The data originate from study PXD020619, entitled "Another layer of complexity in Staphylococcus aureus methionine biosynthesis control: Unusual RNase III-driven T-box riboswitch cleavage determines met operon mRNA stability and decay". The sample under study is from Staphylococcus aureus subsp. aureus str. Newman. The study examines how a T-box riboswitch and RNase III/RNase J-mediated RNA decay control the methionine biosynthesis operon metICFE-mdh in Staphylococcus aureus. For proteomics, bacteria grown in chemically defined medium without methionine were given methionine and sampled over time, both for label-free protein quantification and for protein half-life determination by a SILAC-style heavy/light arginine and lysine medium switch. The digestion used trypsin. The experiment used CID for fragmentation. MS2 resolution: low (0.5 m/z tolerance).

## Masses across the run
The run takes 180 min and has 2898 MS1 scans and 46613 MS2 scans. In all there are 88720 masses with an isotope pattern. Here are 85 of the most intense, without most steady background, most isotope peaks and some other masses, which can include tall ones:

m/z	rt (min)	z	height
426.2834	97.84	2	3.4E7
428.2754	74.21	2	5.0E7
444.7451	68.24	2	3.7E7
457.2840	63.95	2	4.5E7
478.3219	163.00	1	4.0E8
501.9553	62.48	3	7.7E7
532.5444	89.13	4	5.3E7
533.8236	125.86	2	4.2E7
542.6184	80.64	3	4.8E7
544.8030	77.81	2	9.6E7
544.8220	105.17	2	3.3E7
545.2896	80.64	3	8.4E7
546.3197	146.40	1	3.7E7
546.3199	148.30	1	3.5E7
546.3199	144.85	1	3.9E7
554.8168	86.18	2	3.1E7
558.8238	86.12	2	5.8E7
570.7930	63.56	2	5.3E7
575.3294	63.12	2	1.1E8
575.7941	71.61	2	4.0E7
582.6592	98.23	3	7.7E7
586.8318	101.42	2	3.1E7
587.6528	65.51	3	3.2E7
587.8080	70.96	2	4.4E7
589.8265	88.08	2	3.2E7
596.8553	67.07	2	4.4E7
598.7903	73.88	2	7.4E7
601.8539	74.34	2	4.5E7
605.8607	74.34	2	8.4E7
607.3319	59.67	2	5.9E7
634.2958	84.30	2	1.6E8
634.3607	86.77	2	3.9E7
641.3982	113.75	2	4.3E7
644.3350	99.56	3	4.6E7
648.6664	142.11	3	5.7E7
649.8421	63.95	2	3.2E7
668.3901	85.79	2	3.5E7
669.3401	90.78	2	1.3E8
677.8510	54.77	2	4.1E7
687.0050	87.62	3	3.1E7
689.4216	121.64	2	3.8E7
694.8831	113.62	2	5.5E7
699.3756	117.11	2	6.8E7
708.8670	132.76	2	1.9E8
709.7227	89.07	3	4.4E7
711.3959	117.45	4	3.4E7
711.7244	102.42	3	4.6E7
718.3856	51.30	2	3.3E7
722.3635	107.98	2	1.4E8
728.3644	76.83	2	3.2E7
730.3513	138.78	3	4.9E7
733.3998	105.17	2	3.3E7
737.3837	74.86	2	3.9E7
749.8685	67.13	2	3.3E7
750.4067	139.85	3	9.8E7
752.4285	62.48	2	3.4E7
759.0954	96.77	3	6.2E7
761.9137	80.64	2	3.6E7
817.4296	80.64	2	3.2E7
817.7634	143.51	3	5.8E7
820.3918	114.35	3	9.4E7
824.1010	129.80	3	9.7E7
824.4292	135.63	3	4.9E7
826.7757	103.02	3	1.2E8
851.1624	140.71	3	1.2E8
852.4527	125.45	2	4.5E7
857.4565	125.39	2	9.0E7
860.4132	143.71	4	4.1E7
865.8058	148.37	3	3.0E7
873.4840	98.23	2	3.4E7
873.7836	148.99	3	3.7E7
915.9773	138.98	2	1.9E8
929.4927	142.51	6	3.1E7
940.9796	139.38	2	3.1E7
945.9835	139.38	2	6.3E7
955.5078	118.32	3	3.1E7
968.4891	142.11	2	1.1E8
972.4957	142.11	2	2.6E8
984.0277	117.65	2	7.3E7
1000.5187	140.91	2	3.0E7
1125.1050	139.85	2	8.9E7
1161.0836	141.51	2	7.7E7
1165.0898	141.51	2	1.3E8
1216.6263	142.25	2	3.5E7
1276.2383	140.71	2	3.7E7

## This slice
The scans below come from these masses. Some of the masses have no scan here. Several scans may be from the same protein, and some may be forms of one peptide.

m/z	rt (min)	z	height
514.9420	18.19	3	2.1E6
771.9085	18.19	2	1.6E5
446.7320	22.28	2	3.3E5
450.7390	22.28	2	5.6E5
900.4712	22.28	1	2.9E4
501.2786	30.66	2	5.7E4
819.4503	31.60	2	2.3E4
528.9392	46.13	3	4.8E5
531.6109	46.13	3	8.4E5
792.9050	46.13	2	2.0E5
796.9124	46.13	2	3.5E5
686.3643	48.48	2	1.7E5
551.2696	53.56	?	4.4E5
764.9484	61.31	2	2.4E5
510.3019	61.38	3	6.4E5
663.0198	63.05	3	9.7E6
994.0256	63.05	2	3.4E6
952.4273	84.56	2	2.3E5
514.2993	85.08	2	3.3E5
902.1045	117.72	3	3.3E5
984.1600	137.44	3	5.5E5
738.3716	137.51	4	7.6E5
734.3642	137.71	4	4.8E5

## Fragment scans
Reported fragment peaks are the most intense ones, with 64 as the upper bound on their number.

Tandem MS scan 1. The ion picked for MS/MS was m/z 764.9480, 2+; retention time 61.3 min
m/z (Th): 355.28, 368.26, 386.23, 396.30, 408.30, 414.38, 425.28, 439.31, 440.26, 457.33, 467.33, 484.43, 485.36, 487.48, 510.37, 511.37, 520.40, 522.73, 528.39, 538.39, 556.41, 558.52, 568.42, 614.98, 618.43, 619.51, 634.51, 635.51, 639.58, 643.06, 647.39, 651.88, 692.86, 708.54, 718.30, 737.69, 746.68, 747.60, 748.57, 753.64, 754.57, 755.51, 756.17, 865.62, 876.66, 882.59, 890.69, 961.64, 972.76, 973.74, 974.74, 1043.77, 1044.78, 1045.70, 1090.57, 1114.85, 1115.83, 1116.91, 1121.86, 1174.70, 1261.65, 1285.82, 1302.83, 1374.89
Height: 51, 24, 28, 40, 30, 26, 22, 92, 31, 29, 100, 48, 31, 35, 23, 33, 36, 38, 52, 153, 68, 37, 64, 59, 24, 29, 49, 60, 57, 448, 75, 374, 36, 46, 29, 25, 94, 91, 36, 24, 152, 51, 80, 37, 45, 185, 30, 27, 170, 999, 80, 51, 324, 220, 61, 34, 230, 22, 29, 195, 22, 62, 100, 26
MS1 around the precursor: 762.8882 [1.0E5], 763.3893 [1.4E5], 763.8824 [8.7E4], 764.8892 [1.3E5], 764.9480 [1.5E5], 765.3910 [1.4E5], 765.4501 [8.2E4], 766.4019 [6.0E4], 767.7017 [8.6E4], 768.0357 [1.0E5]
Call: SGVGLAAPQINISK[Label:13C(6)15N(2)]R[Label:13C(6)15N(4)]
Confidence: 0.99
Source protein: Peptide deformylase (def, P68826)
Labelled peaks:
y3	408.30
y6	748.57
y8	973.74
y8(2+)	487.48
y9	1044.78
y10	1115.83
y10(2+)	558.52
y11(2+)	614.98
y12	1285.82
b5	414.38
b6	485.36
b7	556.41
b12	1121.86
y5-NH3	618.43
b5-H2O	396.30
b6-H2O	467.33
b7-H2O	538.39
a6	457.33
a7	528.39
precursor-H2O(2+)	756.17
y8 M+1	974.74
y9 M+1	1045.70
y10 M+1	1116.91

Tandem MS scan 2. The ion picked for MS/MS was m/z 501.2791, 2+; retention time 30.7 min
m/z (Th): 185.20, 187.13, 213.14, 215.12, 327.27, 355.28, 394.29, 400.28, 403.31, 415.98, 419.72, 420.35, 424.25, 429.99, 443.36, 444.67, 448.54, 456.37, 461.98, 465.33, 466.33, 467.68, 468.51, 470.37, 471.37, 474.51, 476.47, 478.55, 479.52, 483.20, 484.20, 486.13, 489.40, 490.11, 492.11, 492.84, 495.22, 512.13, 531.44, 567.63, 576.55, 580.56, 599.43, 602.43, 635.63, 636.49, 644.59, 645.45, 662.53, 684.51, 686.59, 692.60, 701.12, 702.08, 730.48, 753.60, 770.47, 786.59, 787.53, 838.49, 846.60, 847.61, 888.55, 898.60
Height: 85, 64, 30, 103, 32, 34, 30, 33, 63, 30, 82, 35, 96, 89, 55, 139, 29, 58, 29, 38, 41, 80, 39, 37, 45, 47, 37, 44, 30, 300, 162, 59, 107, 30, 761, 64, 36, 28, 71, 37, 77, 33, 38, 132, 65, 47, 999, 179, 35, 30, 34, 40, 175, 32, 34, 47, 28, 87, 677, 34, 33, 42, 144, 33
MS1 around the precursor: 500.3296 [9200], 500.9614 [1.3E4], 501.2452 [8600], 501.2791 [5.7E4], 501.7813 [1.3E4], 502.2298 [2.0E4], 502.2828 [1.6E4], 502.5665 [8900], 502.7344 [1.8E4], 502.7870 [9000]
Call: ITGQAQFTK[Label:13C(6)15N(2)]
Confidence: 0.99
Source protein: Uncharacterized protein (NWMN_0272, A0A0H3K6Q0)
Labelled peaks:
y3	403.31
y4	531.44
y5	602.43
y6	730.48
y7	787.53
y8	888.55
y8(2+)	444.67
b2	215.12
b4	400.28
b5	471.37
b6	599.43
b8	847.61
y7-NH3	770.47
a2	187.13
a5	443.36
precursor-H2O(2+)	492.11

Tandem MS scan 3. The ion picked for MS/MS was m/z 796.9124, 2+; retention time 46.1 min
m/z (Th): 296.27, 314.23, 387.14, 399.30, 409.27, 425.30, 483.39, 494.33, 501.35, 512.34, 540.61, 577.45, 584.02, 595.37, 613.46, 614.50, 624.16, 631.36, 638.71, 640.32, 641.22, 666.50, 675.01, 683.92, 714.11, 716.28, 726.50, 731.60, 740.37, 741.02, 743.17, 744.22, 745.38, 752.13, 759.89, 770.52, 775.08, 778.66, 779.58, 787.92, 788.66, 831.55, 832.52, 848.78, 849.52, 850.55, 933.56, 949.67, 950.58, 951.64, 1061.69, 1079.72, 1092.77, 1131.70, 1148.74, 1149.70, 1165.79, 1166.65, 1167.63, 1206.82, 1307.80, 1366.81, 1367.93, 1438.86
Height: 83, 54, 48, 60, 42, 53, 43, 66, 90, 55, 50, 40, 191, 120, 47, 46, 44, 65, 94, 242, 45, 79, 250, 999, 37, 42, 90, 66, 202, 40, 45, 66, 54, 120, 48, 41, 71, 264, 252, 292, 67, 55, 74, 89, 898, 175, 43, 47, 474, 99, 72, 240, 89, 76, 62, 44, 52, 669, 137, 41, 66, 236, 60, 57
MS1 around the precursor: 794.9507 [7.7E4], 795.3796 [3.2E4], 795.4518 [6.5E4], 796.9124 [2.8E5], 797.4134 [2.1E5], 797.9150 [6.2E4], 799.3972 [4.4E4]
Call: IISISETPNHNTMK[Label:13C(6)15N(2)]
Confidence: 0.99
Source protein: Uncharacterized protein (NWMN_1341, A0A0H3KCR3)
Labelled peaks:
y3	387.14
y4	501.35
y5	638.71
y7	849.52
y7(2+)	425.30
y8	950.58
y9	1079.72
y9(2+)	540.61
y10	1166.65
y10(2+)	584.02
y11(2+)	640.32
y12	1366.81
y12(2+)	683.92
y13(2+)	740.37
b3	314.23
b10	1092.77
b11	1206.82
b12	1307.80
b13	1438.86
y4-H2O	483.39
y7-H2O	831.55
y7-NH3	832.52
y8-NH3	933.56
y9-H2O	1061.69
y10-H2O	1148.74
y12-H2O(2+)	675.01
b3-H2O	296.27
b4-H2O	409.27
b7-H2O	726.50
a4	399.30
precursor-H2O(2+)	787.92
y7 M+1	850.55
y8 M+1	951.64
y10 M+1	1167.63
y12 M+1	1367.93

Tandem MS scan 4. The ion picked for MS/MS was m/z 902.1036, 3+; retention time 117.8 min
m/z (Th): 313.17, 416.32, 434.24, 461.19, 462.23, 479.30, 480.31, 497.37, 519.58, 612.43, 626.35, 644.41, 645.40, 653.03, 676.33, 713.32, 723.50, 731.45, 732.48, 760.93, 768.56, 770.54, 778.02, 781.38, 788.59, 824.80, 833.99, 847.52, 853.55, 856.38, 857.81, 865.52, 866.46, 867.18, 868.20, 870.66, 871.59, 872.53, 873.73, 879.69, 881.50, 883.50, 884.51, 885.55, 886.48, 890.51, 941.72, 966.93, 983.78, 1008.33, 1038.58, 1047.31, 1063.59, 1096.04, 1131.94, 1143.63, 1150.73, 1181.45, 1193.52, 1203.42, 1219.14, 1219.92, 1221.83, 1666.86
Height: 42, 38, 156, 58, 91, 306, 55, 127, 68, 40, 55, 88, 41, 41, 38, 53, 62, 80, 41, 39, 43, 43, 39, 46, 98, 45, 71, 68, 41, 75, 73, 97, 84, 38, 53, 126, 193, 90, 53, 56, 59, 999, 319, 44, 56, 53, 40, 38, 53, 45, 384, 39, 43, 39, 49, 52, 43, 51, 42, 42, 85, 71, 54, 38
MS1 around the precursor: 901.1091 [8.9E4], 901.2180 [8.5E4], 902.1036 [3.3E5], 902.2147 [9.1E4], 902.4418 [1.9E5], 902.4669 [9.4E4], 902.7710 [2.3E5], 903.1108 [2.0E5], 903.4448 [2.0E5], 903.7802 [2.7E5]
Call: EGMTSDTYTK[Label:13C(6)15N(2)]VDDSQPAFINDILK[Label:13C(6)15N(2)]
Confidence: 0.90
Source protein: Uncharacterized protein (NWMN_1341, A0A0H3KCR3)
Labelled peaks:
y6	723.50
y7	870.66
y8	941.72
y9	1038.58
y20(2+)	1143.63
b15	1666.86
b15(2+)	833.99
b22(2+)	1219.14
y4-NH3	479.30
y4-NH3 M+1	480.31

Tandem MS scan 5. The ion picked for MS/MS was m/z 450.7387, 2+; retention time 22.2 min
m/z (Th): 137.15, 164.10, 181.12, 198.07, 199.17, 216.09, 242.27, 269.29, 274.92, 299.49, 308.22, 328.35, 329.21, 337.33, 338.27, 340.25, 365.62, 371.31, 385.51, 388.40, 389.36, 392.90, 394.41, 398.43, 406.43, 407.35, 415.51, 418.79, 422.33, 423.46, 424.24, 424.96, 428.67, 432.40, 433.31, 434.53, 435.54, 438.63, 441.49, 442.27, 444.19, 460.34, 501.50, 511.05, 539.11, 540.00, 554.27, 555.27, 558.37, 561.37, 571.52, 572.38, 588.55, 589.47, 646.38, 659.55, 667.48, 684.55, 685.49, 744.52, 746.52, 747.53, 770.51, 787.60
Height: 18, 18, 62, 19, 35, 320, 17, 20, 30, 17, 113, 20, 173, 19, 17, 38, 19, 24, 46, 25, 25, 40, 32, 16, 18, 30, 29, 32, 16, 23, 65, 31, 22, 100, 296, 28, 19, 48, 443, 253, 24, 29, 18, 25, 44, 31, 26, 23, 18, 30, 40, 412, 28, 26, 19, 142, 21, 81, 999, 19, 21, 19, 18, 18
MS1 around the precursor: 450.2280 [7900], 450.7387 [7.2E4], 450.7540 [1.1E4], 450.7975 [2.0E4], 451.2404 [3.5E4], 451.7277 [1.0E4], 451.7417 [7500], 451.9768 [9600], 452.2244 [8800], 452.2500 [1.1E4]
Call: SQLMTANK[Label:13C(6)15N(2)]
Confidence: 0.99
Source protein: Small ribosomal subunit protein bS20 (rpsT, A6QHC8)
Labelled peaks:
y3	340.25
y5	572.38
y6	685.49
y7(2+)	407.35
b2	216.09
b3	329.21
b4	460.34
b5	561.37
b7	746.52
y4-NH3	424.24
y5-H2O	554.27
y6-H2O	667.48
b2-NH3	199.17

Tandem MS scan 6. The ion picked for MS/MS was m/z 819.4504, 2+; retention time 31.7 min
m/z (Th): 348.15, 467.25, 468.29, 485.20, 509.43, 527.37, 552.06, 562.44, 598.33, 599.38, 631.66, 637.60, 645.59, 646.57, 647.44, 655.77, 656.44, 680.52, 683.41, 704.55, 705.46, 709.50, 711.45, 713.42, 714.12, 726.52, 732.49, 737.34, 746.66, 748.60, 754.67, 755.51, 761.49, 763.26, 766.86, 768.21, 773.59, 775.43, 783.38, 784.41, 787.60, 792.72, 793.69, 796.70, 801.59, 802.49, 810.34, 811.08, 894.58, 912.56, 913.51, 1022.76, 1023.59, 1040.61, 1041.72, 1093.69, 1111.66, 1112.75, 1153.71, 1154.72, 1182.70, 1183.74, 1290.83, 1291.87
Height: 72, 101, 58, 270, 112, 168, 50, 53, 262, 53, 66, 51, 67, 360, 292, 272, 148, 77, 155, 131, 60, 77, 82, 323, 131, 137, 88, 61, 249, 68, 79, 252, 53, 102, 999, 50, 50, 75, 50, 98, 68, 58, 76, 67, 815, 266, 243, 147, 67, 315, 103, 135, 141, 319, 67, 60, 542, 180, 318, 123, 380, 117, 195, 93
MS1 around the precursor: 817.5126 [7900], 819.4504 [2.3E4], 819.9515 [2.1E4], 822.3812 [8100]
Call: LVDKAAQSNLIHSNK
Confidence: 0.99
Source protein: Small ribosomal subunit protein bS20 (rpsT, A6QHC8)
Labelled peaks:
y3	348.15
y4	485.20
y6	711.45
y8	912.56
y9	1040.61
y10	1111.66
y11	1182.70
y13(2+)	713.42
y14(2+)	763.26
b5	527.37
b7	726.52
b11	1153.71
b12	1290.83
b14(2+)	746.66
y4-H2O	467.25
y8-H2O	894.58
y10-H2O	1093.69
y13-H2O(2+)	704.55
b5-H2O	509.43
b7-NH3	709.50
y5 or b6	598.33
b10-NH3 or y9-NH3	1023.59
precursor-H2O(2+)	810.34
y8 M+1	913.51
y9 M+1	1041.72
y10 M+1	1112.75
b11 M+1	1154.72
y11 M+1	1183.74
b12 M+1	1291.87

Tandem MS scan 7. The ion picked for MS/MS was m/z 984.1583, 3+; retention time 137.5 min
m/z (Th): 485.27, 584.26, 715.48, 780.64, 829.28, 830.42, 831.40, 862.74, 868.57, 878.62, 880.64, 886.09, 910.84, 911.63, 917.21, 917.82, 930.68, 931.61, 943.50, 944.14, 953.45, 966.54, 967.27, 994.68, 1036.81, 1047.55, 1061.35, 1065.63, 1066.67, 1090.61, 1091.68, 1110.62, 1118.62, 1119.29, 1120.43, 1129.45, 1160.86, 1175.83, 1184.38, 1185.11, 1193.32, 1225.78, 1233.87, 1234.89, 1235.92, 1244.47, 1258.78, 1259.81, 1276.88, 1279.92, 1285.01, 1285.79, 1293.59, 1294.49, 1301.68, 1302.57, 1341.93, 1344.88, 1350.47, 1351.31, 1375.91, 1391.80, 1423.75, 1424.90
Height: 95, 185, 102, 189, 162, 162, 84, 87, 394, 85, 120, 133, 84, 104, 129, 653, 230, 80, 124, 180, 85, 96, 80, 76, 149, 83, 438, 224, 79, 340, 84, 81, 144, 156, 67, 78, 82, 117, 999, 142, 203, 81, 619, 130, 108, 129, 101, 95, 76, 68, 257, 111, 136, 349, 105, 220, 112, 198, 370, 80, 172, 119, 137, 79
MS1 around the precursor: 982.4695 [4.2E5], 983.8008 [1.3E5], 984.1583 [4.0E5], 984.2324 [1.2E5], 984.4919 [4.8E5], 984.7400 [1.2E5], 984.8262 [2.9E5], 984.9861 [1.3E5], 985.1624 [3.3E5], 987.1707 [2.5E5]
Call: SIFHVMDFISVDK[Label:13C(6)15N(2)]ENDANWETVLPK[Label:13C(6)15N(2)]
Confidence: 0.99
Source protein: Uncharacterized protein (NWMN_1341, A0A0H3KCR3)
Labelled peaks:
y7	880.64
y8	994.68
y9	1065.63
y11	1294.49
y12	1423.75
y13(2+)	780.64
y18(2+)	1061.35
y19(2+)	1118.62
y20(2+)	1184.38
y21(2+)	1233.87
y22(3+)	868.57
y23(2+)	1375.91
y23(3+)	917.82
b4	485.27
b5	584.26
b6	715.48
b7	830.42
b9	1090.61
b12	1391.80
b15(2+)	886.09
b16(2+)	943.50
b19(2+)	1129.45
b23(2+)	1350.47
y15-H2O(2+)	878.62
b7 M+1	831.40
y9 M+1	1066.67
b9 M+1	1091.68
y12 M+1	1424.90

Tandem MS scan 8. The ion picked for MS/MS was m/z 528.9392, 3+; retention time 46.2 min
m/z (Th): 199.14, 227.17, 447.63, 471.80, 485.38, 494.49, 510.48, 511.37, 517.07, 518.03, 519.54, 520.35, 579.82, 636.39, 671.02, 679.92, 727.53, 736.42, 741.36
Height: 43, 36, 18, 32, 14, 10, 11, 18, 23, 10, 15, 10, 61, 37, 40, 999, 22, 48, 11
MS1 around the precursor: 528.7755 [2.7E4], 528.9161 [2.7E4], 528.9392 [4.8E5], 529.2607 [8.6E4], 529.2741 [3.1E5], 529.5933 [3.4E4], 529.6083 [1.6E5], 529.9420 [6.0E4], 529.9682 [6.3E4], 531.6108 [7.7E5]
Compared with scan 3, this peptide measures about 8.01 Da lighter. Moved by the same mass, divided by the ion's charge: scan 3's y10(2+) to 579.82, y11(2+) to 636.39, y12(2+) to 679.92, y13(2+) to 736.42.
Call: IISISETPNHNTMK
Confidence: 0.90
Source protein: Uncharacterized protein (NWMN_1341, A0A0H3KCR3)
Labelled peaks:
y8(2+)	471.80
y10(2+)	579.82
y11(2+)	636.39
y12(2+)	679.92
y13(2+)	736.42
b2	227.17
y12-H2O(2+)	671.02
a2	199.14

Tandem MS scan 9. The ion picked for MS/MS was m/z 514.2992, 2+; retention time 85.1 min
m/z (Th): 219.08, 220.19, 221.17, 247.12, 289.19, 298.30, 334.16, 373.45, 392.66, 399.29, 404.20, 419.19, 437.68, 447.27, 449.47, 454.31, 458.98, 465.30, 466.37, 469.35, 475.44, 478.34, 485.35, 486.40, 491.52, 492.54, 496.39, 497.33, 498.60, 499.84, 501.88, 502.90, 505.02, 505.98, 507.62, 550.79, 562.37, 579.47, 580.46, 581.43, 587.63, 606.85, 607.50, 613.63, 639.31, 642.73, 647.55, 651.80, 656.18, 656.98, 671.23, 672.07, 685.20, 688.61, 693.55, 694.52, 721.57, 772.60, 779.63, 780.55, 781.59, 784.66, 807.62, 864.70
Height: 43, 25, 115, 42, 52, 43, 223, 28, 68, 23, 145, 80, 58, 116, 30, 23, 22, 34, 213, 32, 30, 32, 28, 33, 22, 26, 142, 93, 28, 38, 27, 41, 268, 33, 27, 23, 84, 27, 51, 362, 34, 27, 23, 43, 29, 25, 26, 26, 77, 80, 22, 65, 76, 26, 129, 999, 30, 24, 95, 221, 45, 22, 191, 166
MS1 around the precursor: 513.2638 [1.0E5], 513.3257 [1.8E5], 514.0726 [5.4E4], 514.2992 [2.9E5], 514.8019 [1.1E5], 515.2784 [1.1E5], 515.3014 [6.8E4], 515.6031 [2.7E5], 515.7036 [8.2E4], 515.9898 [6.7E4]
Call: YGIIDPLTK[Label:13C(6)15N(2)]
Confidence: 0.99
Source protein: UTP--glucose-1-phosphate uridylyltransferase (gtaB, Q99RD4)
Labelled peaks:
y4	466.37
y5	581.43
y6	694.52
y7	807.62
y7(2+)	404.20
y8	864.70
b2	221.17
b3	334.16
b4	447.27
b5	562.37
b7	772.60

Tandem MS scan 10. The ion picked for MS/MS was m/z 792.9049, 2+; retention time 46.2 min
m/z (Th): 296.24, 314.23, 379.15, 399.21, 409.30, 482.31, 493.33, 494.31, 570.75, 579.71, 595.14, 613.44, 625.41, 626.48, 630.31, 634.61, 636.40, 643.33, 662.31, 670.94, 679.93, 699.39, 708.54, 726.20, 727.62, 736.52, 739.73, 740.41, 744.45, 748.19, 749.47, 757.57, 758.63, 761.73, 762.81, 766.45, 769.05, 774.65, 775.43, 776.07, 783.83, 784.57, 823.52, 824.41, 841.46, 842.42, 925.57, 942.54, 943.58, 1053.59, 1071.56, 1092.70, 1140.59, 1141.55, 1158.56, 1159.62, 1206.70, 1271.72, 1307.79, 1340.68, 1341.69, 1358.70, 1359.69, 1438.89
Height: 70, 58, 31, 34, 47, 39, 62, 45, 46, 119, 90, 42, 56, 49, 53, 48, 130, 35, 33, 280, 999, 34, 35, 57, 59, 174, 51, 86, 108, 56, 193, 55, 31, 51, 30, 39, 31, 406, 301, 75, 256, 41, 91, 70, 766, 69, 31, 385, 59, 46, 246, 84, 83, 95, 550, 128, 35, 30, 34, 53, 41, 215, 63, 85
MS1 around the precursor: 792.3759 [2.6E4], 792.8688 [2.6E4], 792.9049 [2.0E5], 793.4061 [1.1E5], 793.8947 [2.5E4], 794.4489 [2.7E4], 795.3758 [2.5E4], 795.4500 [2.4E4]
The same neutral mass as scan 8, at another charge and at about the same time. The peaks in common include that scan's y10(2+), y11(2+), y12(2+) and y13(2+).
Call: IISISETPNHNTMK
Confidence: 0.99
Source protein: Uncharacterized protein (NWMN_1341, A0A0H3KCR3)
Labelled peaks:
y3	379.15
y4	493.33
y5	630.31
y7	841.46
y8	942.54
y9	1071.56
y10	1158.56
y10(2+)	579.71
y11	1271.72
y11(2+)	636.40
y12	1358.70
y12(2+)	679.93
y13(2+)	736.52
b3	314.23
b6	643.33
b10	1092.70
b11	1206.70
b12	1307.79
b13	1438.89
y8-NH3	925.57
y9-H2O	1053.59
y10-H2O	1140.59
y10-NH3	1141.55
y12-H2O	1340.68
y12-H2O(2+)	670.94
b3-H2O	296.24
b4-H2O	409.30
b6-H2O	625.41
b8-H2O	823.52
y6 or b7	744.45
precursor-H2O(2+)	783.83
y7 M+1	842.42
y8 M+1	943.58
y10 M+1	1159.62
y12 M+1	1359.69

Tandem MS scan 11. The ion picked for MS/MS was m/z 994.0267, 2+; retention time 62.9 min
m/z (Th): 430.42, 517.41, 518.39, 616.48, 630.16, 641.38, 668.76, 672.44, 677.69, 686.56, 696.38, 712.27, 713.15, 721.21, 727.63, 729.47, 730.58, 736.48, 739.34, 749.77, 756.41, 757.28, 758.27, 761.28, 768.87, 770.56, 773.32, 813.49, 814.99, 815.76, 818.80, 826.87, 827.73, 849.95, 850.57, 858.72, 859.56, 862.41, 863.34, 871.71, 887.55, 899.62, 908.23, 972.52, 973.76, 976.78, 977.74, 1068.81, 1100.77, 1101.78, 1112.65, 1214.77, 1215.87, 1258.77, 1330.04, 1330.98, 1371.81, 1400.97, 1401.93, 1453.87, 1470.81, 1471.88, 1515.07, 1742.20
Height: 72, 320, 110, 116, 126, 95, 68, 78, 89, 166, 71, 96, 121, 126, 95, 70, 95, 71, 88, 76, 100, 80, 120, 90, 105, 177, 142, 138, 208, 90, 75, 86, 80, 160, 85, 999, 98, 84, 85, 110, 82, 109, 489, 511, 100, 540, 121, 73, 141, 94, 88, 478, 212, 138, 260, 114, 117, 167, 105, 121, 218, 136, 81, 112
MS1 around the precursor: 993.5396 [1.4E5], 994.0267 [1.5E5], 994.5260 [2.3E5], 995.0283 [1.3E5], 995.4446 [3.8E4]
Call: TAVSNNADNKNELVSLAVK
Confidence: 0.99
Source protein: Small ribosomal subunit protein bS20 (rpsT, A6QHC8)
Labelled peaks:
y4	430.42
y5	517.41
y6	616.48
y7	729.47
y8	858.72
y9	972.52
y10	1100.77
y11	1214.77
y12	1330.04
y13	1400.97
y14	1515.07
y14(2+)	758.27
y15(2+)	814.99
y17(2+)	908.23
b8	773.32
b9	887.55
b12	1258.77
b13	1371.81
b13(2+)	686.56
b14	1470.81
b17(2+)	871.71
b7-NH3	641.38
b8-NH3	756.41
b11-NH3	1112.65
b14-NH3	1453.87
y5 M+1	518.39
y8 M+1	859.56
y10 M+1	1101.78
y11 M+1	1215.87
y12 M+1	1330.98
y13 M+1	1401.93
b14 M+1	1471.88

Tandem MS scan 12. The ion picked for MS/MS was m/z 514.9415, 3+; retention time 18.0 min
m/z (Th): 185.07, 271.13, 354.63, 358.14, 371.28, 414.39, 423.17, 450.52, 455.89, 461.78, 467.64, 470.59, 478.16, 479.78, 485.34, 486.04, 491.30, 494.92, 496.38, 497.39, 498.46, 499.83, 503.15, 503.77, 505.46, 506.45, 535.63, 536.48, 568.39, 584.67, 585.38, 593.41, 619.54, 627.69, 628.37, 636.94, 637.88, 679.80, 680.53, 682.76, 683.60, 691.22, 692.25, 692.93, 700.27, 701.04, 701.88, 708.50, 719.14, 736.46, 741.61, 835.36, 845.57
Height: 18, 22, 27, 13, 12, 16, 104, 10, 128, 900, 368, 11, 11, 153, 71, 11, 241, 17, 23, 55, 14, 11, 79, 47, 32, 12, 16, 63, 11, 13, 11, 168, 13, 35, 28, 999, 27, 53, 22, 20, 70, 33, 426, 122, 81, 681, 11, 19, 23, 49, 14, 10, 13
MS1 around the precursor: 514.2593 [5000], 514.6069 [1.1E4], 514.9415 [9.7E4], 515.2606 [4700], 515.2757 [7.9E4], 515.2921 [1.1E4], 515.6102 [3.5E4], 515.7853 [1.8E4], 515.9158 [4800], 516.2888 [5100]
Call: AAQSNLIHSNK[Label:13C(6)15N(2)]ADR[Label:13C(6)15N(4)]
Confidence: 0.99
Source protein: Small ribosomal subunit protein bS20 (rpsT, A6QHC8)
Labelled peaks:
y6(2+)	354.63
y7(2+)	423.17
y8(2+)	479.78
y9(2+)	536.48
y10(2+)	593.41
y11(2+)	636.94
y12(2+)	701.04
y12(3+)	467.64
y13(2+)	736.46
y13(3+)	491.30
b3	271.13
b9(2+)	461.78
b13(2+)	679.80

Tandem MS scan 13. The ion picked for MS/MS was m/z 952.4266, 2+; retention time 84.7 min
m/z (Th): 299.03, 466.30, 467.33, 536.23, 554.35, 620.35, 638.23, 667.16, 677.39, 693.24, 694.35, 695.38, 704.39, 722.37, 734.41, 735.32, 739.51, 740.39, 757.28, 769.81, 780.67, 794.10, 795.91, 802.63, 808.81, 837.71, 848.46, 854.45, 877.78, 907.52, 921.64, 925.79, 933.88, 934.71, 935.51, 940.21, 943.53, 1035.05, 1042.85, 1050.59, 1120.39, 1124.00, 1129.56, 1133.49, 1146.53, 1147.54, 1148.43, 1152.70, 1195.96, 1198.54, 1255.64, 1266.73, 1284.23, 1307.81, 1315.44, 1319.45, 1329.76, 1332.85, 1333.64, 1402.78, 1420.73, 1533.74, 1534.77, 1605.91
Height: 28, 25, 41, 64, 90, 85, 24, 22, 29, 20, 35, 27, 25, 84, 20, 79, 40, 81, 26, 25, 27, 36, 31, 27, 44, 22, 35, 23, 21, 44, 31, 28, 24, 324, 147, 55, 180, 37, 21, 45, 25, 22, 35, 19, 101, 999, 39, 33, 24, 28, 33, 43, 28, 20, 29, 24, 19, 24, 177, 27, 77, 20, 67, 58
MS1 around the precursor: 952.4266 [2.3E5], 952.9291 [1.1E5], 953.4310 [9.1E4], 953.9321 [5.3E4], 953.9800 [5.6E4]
Call: QGIANSWPDSIDTSC[Carbamidomethyl]SR[Label:13C(6)15N(4)]
Confidence: 0.99
Source protein: Uncharacterized epimerase/dehydratase SAV0553 (SAV0553, Q99W56)
Labelled peaks:
y5	620.35
y6	735.32
y7	848.46
y8	935.51
y9	1050.59
y10	1147.54
y11	1333.64
y12	1420.73
y13	1534.77
y14	1605.91
b8	854.45
y10-H2O	1129.56
y12-H2O	1402.78
b5-H2O	466.30
b5-NH3	467.33
b6-NH3	554.35
b7-H2O	739.51
b7-NH3	740.39
b11-NH3	1152.70
b12-H2O	1266.73
precursor-H2O(2+)	943.53
y10 M+1	1148.43

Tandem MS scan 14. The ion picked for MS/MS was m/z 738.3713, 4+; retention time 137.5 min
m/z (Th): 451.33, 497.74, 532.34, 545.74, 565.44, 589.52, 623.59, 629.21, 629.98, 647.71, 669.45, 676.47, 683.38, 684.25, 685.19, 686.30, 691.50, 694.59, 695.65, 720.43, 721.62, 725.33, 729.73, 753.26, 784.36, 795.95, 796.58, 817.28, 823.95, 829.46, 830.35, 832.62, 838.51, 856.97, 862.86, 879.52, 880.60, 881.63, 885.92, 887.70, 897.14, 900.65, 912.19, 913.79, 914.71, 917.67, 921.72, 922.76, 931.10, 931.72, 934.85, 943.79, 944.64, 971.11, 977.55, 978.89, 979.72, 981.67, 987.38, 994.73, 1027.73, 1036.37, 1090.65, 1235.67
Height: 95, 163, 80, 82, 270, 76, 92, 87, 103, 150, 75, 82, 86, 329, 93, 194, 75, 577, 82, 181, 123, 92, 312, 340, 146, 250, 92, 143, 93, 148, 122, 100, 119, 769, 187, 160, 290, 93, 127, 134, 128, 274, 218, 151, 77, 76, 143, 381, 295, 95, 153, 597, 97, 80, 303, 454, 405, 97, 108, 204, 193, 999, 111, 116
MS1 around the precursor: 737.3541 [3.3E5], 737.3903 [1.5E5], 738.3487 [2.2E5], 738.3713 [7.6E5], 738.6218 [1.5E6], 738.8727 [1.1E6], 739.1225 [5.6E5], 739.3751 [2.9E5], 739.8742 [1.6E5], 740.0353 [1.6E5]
The same neutral mass as scan 7, at another charge and at about the same time. Shared peaks include that scan's b9, b16(2+), y7, y8 and y23(3+).
Call: SIFHVMDFISVDK[Label:13C(6)15N(2)]ENDANWETVLPK[Label:13C(6)15N(2)]
Confidence: 0.99
Source protein: Uncharacterized protein (NWMN_1341, A0A0H3KCR3)
Labelled peaks:
y5	565.44
y6	694.59
y7	880.60
y8	994.73
y15(2+)	887.70
y16(2+)	931.10
y23(3+)	917.67
b8	977.55
b9	1090.65
b10(2+)	589.52
b16(2+)	943.79
b18(2+)	1036.37
b19(3+)	753.26
y6-H2O	676.47
y6 M+1	695.65
y7 M+1	881.63

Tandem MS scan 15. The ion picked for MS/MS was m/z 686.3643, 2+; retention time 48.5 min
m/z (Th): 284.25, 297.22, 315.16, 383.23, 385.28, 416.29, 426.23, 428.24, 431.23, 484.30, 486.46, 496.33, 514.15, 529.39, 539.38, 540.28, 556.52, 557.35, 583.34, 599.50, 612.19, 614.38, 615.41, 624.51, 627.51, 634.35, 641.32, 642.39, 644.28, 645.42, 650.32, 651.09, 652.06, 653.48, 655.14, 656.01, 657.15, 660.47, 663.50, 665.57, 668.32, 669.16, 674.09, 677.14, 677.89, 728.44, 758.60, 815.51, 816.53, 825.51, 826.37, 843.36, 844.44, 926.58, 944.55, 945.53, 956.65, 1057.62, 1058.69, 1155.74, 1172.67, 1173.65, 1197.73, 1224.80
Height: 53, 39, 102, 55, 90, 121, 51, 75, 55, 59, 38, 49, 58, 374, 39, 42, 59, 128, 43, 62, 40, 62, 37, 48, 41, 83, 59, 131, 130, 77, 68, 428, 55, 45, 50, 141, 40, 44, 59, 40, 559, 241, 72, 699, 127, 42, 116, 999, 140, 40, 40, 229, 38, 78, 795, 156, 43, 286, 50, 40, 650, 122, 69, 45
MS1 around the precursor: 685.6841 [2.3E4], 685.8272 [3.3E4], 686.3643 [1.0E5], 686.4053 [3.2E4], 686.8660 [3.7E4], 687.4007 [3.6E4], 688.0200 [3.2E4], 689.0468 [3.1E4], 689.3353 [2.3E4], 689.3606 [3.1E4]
Call: AKDIEGNDIQLR
Confidence: 0.99
Source protein: Peptide deformylase (def, P68826)
Labelled peaks:
y3	416.29
y4	529.39
y5	644.28
y6	758.60
y7	815.51
y8	944.55
y9	1057.62
y10	1172.67
y11(2+)	651.09
b3	315.16
b4	428.24
b5	557.35
b6	614.38
b7	728.44
b8	843.36
b9	956.65
b11	1197.73
y8-H2O	926.58
b3-H2O	297.22
b5-H2O	539.38
b5-NH3	540.28
b8-H2O	825.51
precursor-H2O(2+)	677.14
y7 M+1	816.53
b8 M+1	844.44
y8 M+1	945.53
y9 M+1	1058.69
y10 M+1	1173.65

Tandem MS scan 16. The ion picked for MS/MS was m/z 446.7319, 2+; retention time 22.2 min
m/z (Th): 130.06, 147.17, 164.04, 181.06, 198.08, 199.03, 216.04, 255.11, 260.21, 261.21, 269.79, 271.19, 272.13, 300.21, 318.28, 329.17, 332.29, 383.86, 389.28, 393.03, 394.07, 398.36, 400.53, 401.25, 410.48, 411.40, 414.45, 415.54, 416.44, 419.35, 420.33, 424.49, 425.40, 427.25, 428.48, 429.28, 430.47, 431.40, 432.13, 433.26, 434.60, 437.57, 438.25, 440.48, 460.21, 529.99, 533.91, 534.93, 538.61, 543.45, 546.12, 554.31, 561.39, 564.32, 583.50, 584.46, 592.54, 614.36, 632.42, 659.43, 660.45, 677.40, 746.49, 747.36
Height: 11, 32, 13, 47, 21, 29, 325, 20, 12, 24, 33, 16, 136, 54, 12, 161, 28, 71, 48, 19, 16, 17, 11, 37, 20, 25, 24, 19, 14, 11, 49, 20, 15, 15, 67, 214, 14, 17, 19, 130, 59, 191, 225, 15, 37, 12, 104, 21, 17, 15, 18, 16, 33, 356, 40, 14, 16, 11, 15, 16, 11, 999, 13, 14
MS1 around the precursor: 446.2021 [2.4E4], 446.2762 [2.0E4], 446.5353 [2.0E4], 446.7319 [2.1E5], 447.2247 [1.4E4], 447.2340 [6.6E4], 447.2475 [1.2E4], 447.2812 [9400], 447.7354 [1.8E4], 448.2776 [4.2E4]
Compared with scan 5, this peptide measures about 8.01 Da lighter. Shared peaks include that scan's b2, b3, b4 and b5. Moved by the same mass: scan 5's y3 to 332.29, y5 to 564.32, y6 to 677.40.
Call: SQLMTANK
Confidence: 0.99
Source protein: Small ribosomal subunit protein bS20 (rpsT, A6QHC8)
Labelled peaks:
y1	147.17
y2	261.21
y3	332.29
y4	433.26
y5	564.32
y6	677.40
b2	216.04
b3	329.17
b4	460.21
b5	561.39
b2-H2O	198.08
b2-NH3	199.03
precursor-H2O(2+)	437.57

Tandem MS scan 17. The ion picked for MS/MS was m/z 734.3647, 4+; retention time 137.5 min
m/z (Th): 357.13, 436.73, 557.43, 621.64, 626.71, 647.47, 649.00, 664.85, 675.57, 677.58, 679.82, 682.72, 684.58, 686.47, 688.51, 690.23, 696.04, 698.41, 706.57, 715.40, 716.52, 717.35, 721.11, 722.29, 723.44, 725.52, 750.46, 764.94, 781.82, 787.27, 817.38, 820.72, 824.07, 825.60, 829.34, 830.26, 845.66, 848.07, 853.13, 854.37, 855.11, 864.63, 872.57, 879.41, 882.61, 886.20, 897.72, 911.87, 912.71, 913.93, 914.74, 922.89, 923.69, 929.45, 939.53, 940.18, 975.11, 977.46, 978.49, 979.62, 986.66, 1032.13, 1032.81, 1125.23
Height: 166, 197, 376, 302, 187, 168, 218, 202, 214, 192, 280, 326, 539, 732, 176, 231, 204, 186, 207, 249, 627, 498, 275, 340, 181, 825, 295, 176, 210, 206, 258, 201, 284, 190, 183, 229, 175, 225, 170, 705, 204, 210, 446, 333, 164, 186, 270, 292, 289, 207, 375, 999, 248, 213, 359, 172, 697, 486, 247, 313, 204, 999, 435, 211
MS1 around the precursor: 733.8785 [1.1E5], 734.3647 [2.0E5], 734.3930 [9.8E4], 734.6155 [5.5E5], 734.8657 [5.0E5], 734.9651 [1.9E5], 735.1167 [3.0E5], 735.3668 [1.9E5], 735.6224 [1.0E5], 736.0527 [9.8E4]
Compared with scan 14, the neutral mass is about 16.03 Da lighter. Recurring here: scan 14's b8. Shifted by that mass, divided by the ion's charge: scan 14's y15(2+) to 879.41, y16(2+) to 922.89.
Call: SIFHVMDFISVDKENDANWETVLPK
Confidence: 0.99
Source protein: Uncharacterized protein (NWMN_1341, A0A0H3KCR3)
Labelled peaks:
y3	357.13
y5	557.43
y6	686.47
y7	872.57
y8	986.66
y15(2+)	879.41
y16(2+)	922.89
y17(2+)	979.62
b6	715.40
b8	977.46
b16(2+)	939.53
b17(2+)	975.11
b18(2+)	1032.13
b19(2+)	1125.23
y14(2+) or b7	830.26
b8 M+1	978.49

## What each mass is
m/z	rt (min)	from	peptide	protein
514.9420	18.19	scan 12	AAQSNLIHSNK[Label:13C(6)15N(2)]ADR[Label:13C(6)15N(4)]	rpsT
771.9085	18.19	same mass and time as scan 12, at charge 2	AAQSNLIHSNK[Label:13C(6)15N(2)]ADR[Label:13C(6)15N(4)]	rpsT
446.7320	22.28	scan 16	SQLMTANK	rpsT
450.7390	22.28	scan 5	SQLMTANK[Label:13C(6)15N(2)]	rpsT
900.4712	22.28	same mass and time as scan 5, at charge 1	SQLMTANK[Label:13C(6)15N(2)]	rpsT
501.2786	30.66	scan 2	ITGQAQFTK[Label:13C(6)15N(2)]	Uncharacterized protein (A0A0H3K6Q0)
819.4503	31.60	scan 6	LVDKAAQSNLIHSNK	rpsT
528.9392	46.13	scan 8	IISISETPNHNTMK	Uncharacterized protein (A0A0H3KCR3)
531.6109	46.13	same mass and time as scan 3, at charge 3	IISISETPNHNTMK[Label:13C(6)15N(2)]	Uncharacterized protein (A0A0H3KCR3)
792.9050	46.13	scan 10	IISISETPNHNTMK	Uncharacterized protein (A0A0H3KCR3)
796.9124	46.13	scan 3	IISISETPNHNTMK[Label:13C(6)15N(2)]	Uncharacterized protein (A0A0H3KCR3)
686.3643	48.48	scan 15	AKDIEGNDIQLR	def
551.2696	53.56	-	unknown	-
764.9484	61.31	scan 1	SGVGLAAPQINISK[Label:13C(6)15N(2)]R[Label:13C(6)15N(4)]	def
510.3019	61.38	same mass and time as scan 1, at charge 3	SGVGLAAPQINISK[Label:13C(6)15N(2)]R[Label:13C(6)15N(4)]	def
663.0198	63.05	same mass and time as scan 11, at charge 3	TAVSNNADNKNELVSLAVK	rpsT
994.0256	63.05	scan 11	TAVSNNADNKNELVSLAVK	rpsT
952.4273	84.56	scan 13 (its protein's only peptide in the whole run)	QGIANSWPDSIDTSC[Carbamidomethyl]SR[Label:13C(6)15N(4)]	SAV0553 (rests on one peptide)
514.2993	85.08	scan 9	YGIIDPLTK[Label:13C(6)15N(2)]	gtaB
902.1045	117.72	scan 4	EGMTSDTYTK[Label:13C(6)15N(2)]VDDSQPAFINDILK[Label:13C(6)15N(2)]	Uncharacterized protein (A0A0H3KCR3)
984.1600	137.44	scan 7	SIFHVMDFISVDK[Label:13C(6)15N(2)]ENDANWETVLPK[Label:13C(6)15N(2)]	Uncharacterized protein (A0A0H3KCR3)
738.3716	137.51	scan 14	SIFHVMDFISVDK[Label:13C(6)15N(2)]ENDANWETVLPK[Label:13C(6)15N(2)]	Uncharacterized protein (A0A0H3KCR3)
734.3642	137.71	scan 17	SIFHVMDFISVDKENDANWETVLPK	Uncharacterized protein (A0A0H3KCR3)

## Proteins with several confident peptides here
- Scans 1 and 15: 2 peptides of Peptide deformylase (def, P68826). These scans cover residues 57-71 and 132-143 of its 183 residues.
- Scans 3, 4, 7, 8, 10, 14 and 17: 3 peptides of Uncharacterized protein (NWMN_1341, A0A0H3KCR3). These scans cover residues 3-16, 24-47 and 53-77 of its 83 residues.
- Scans 5, 6, 11, 12 and 16: 4 peptides of Small ribosomal subunit protein bS20 (rpsT, A6QHC8). These scans cover residues 37-73 and 76-83 of its 83 residues.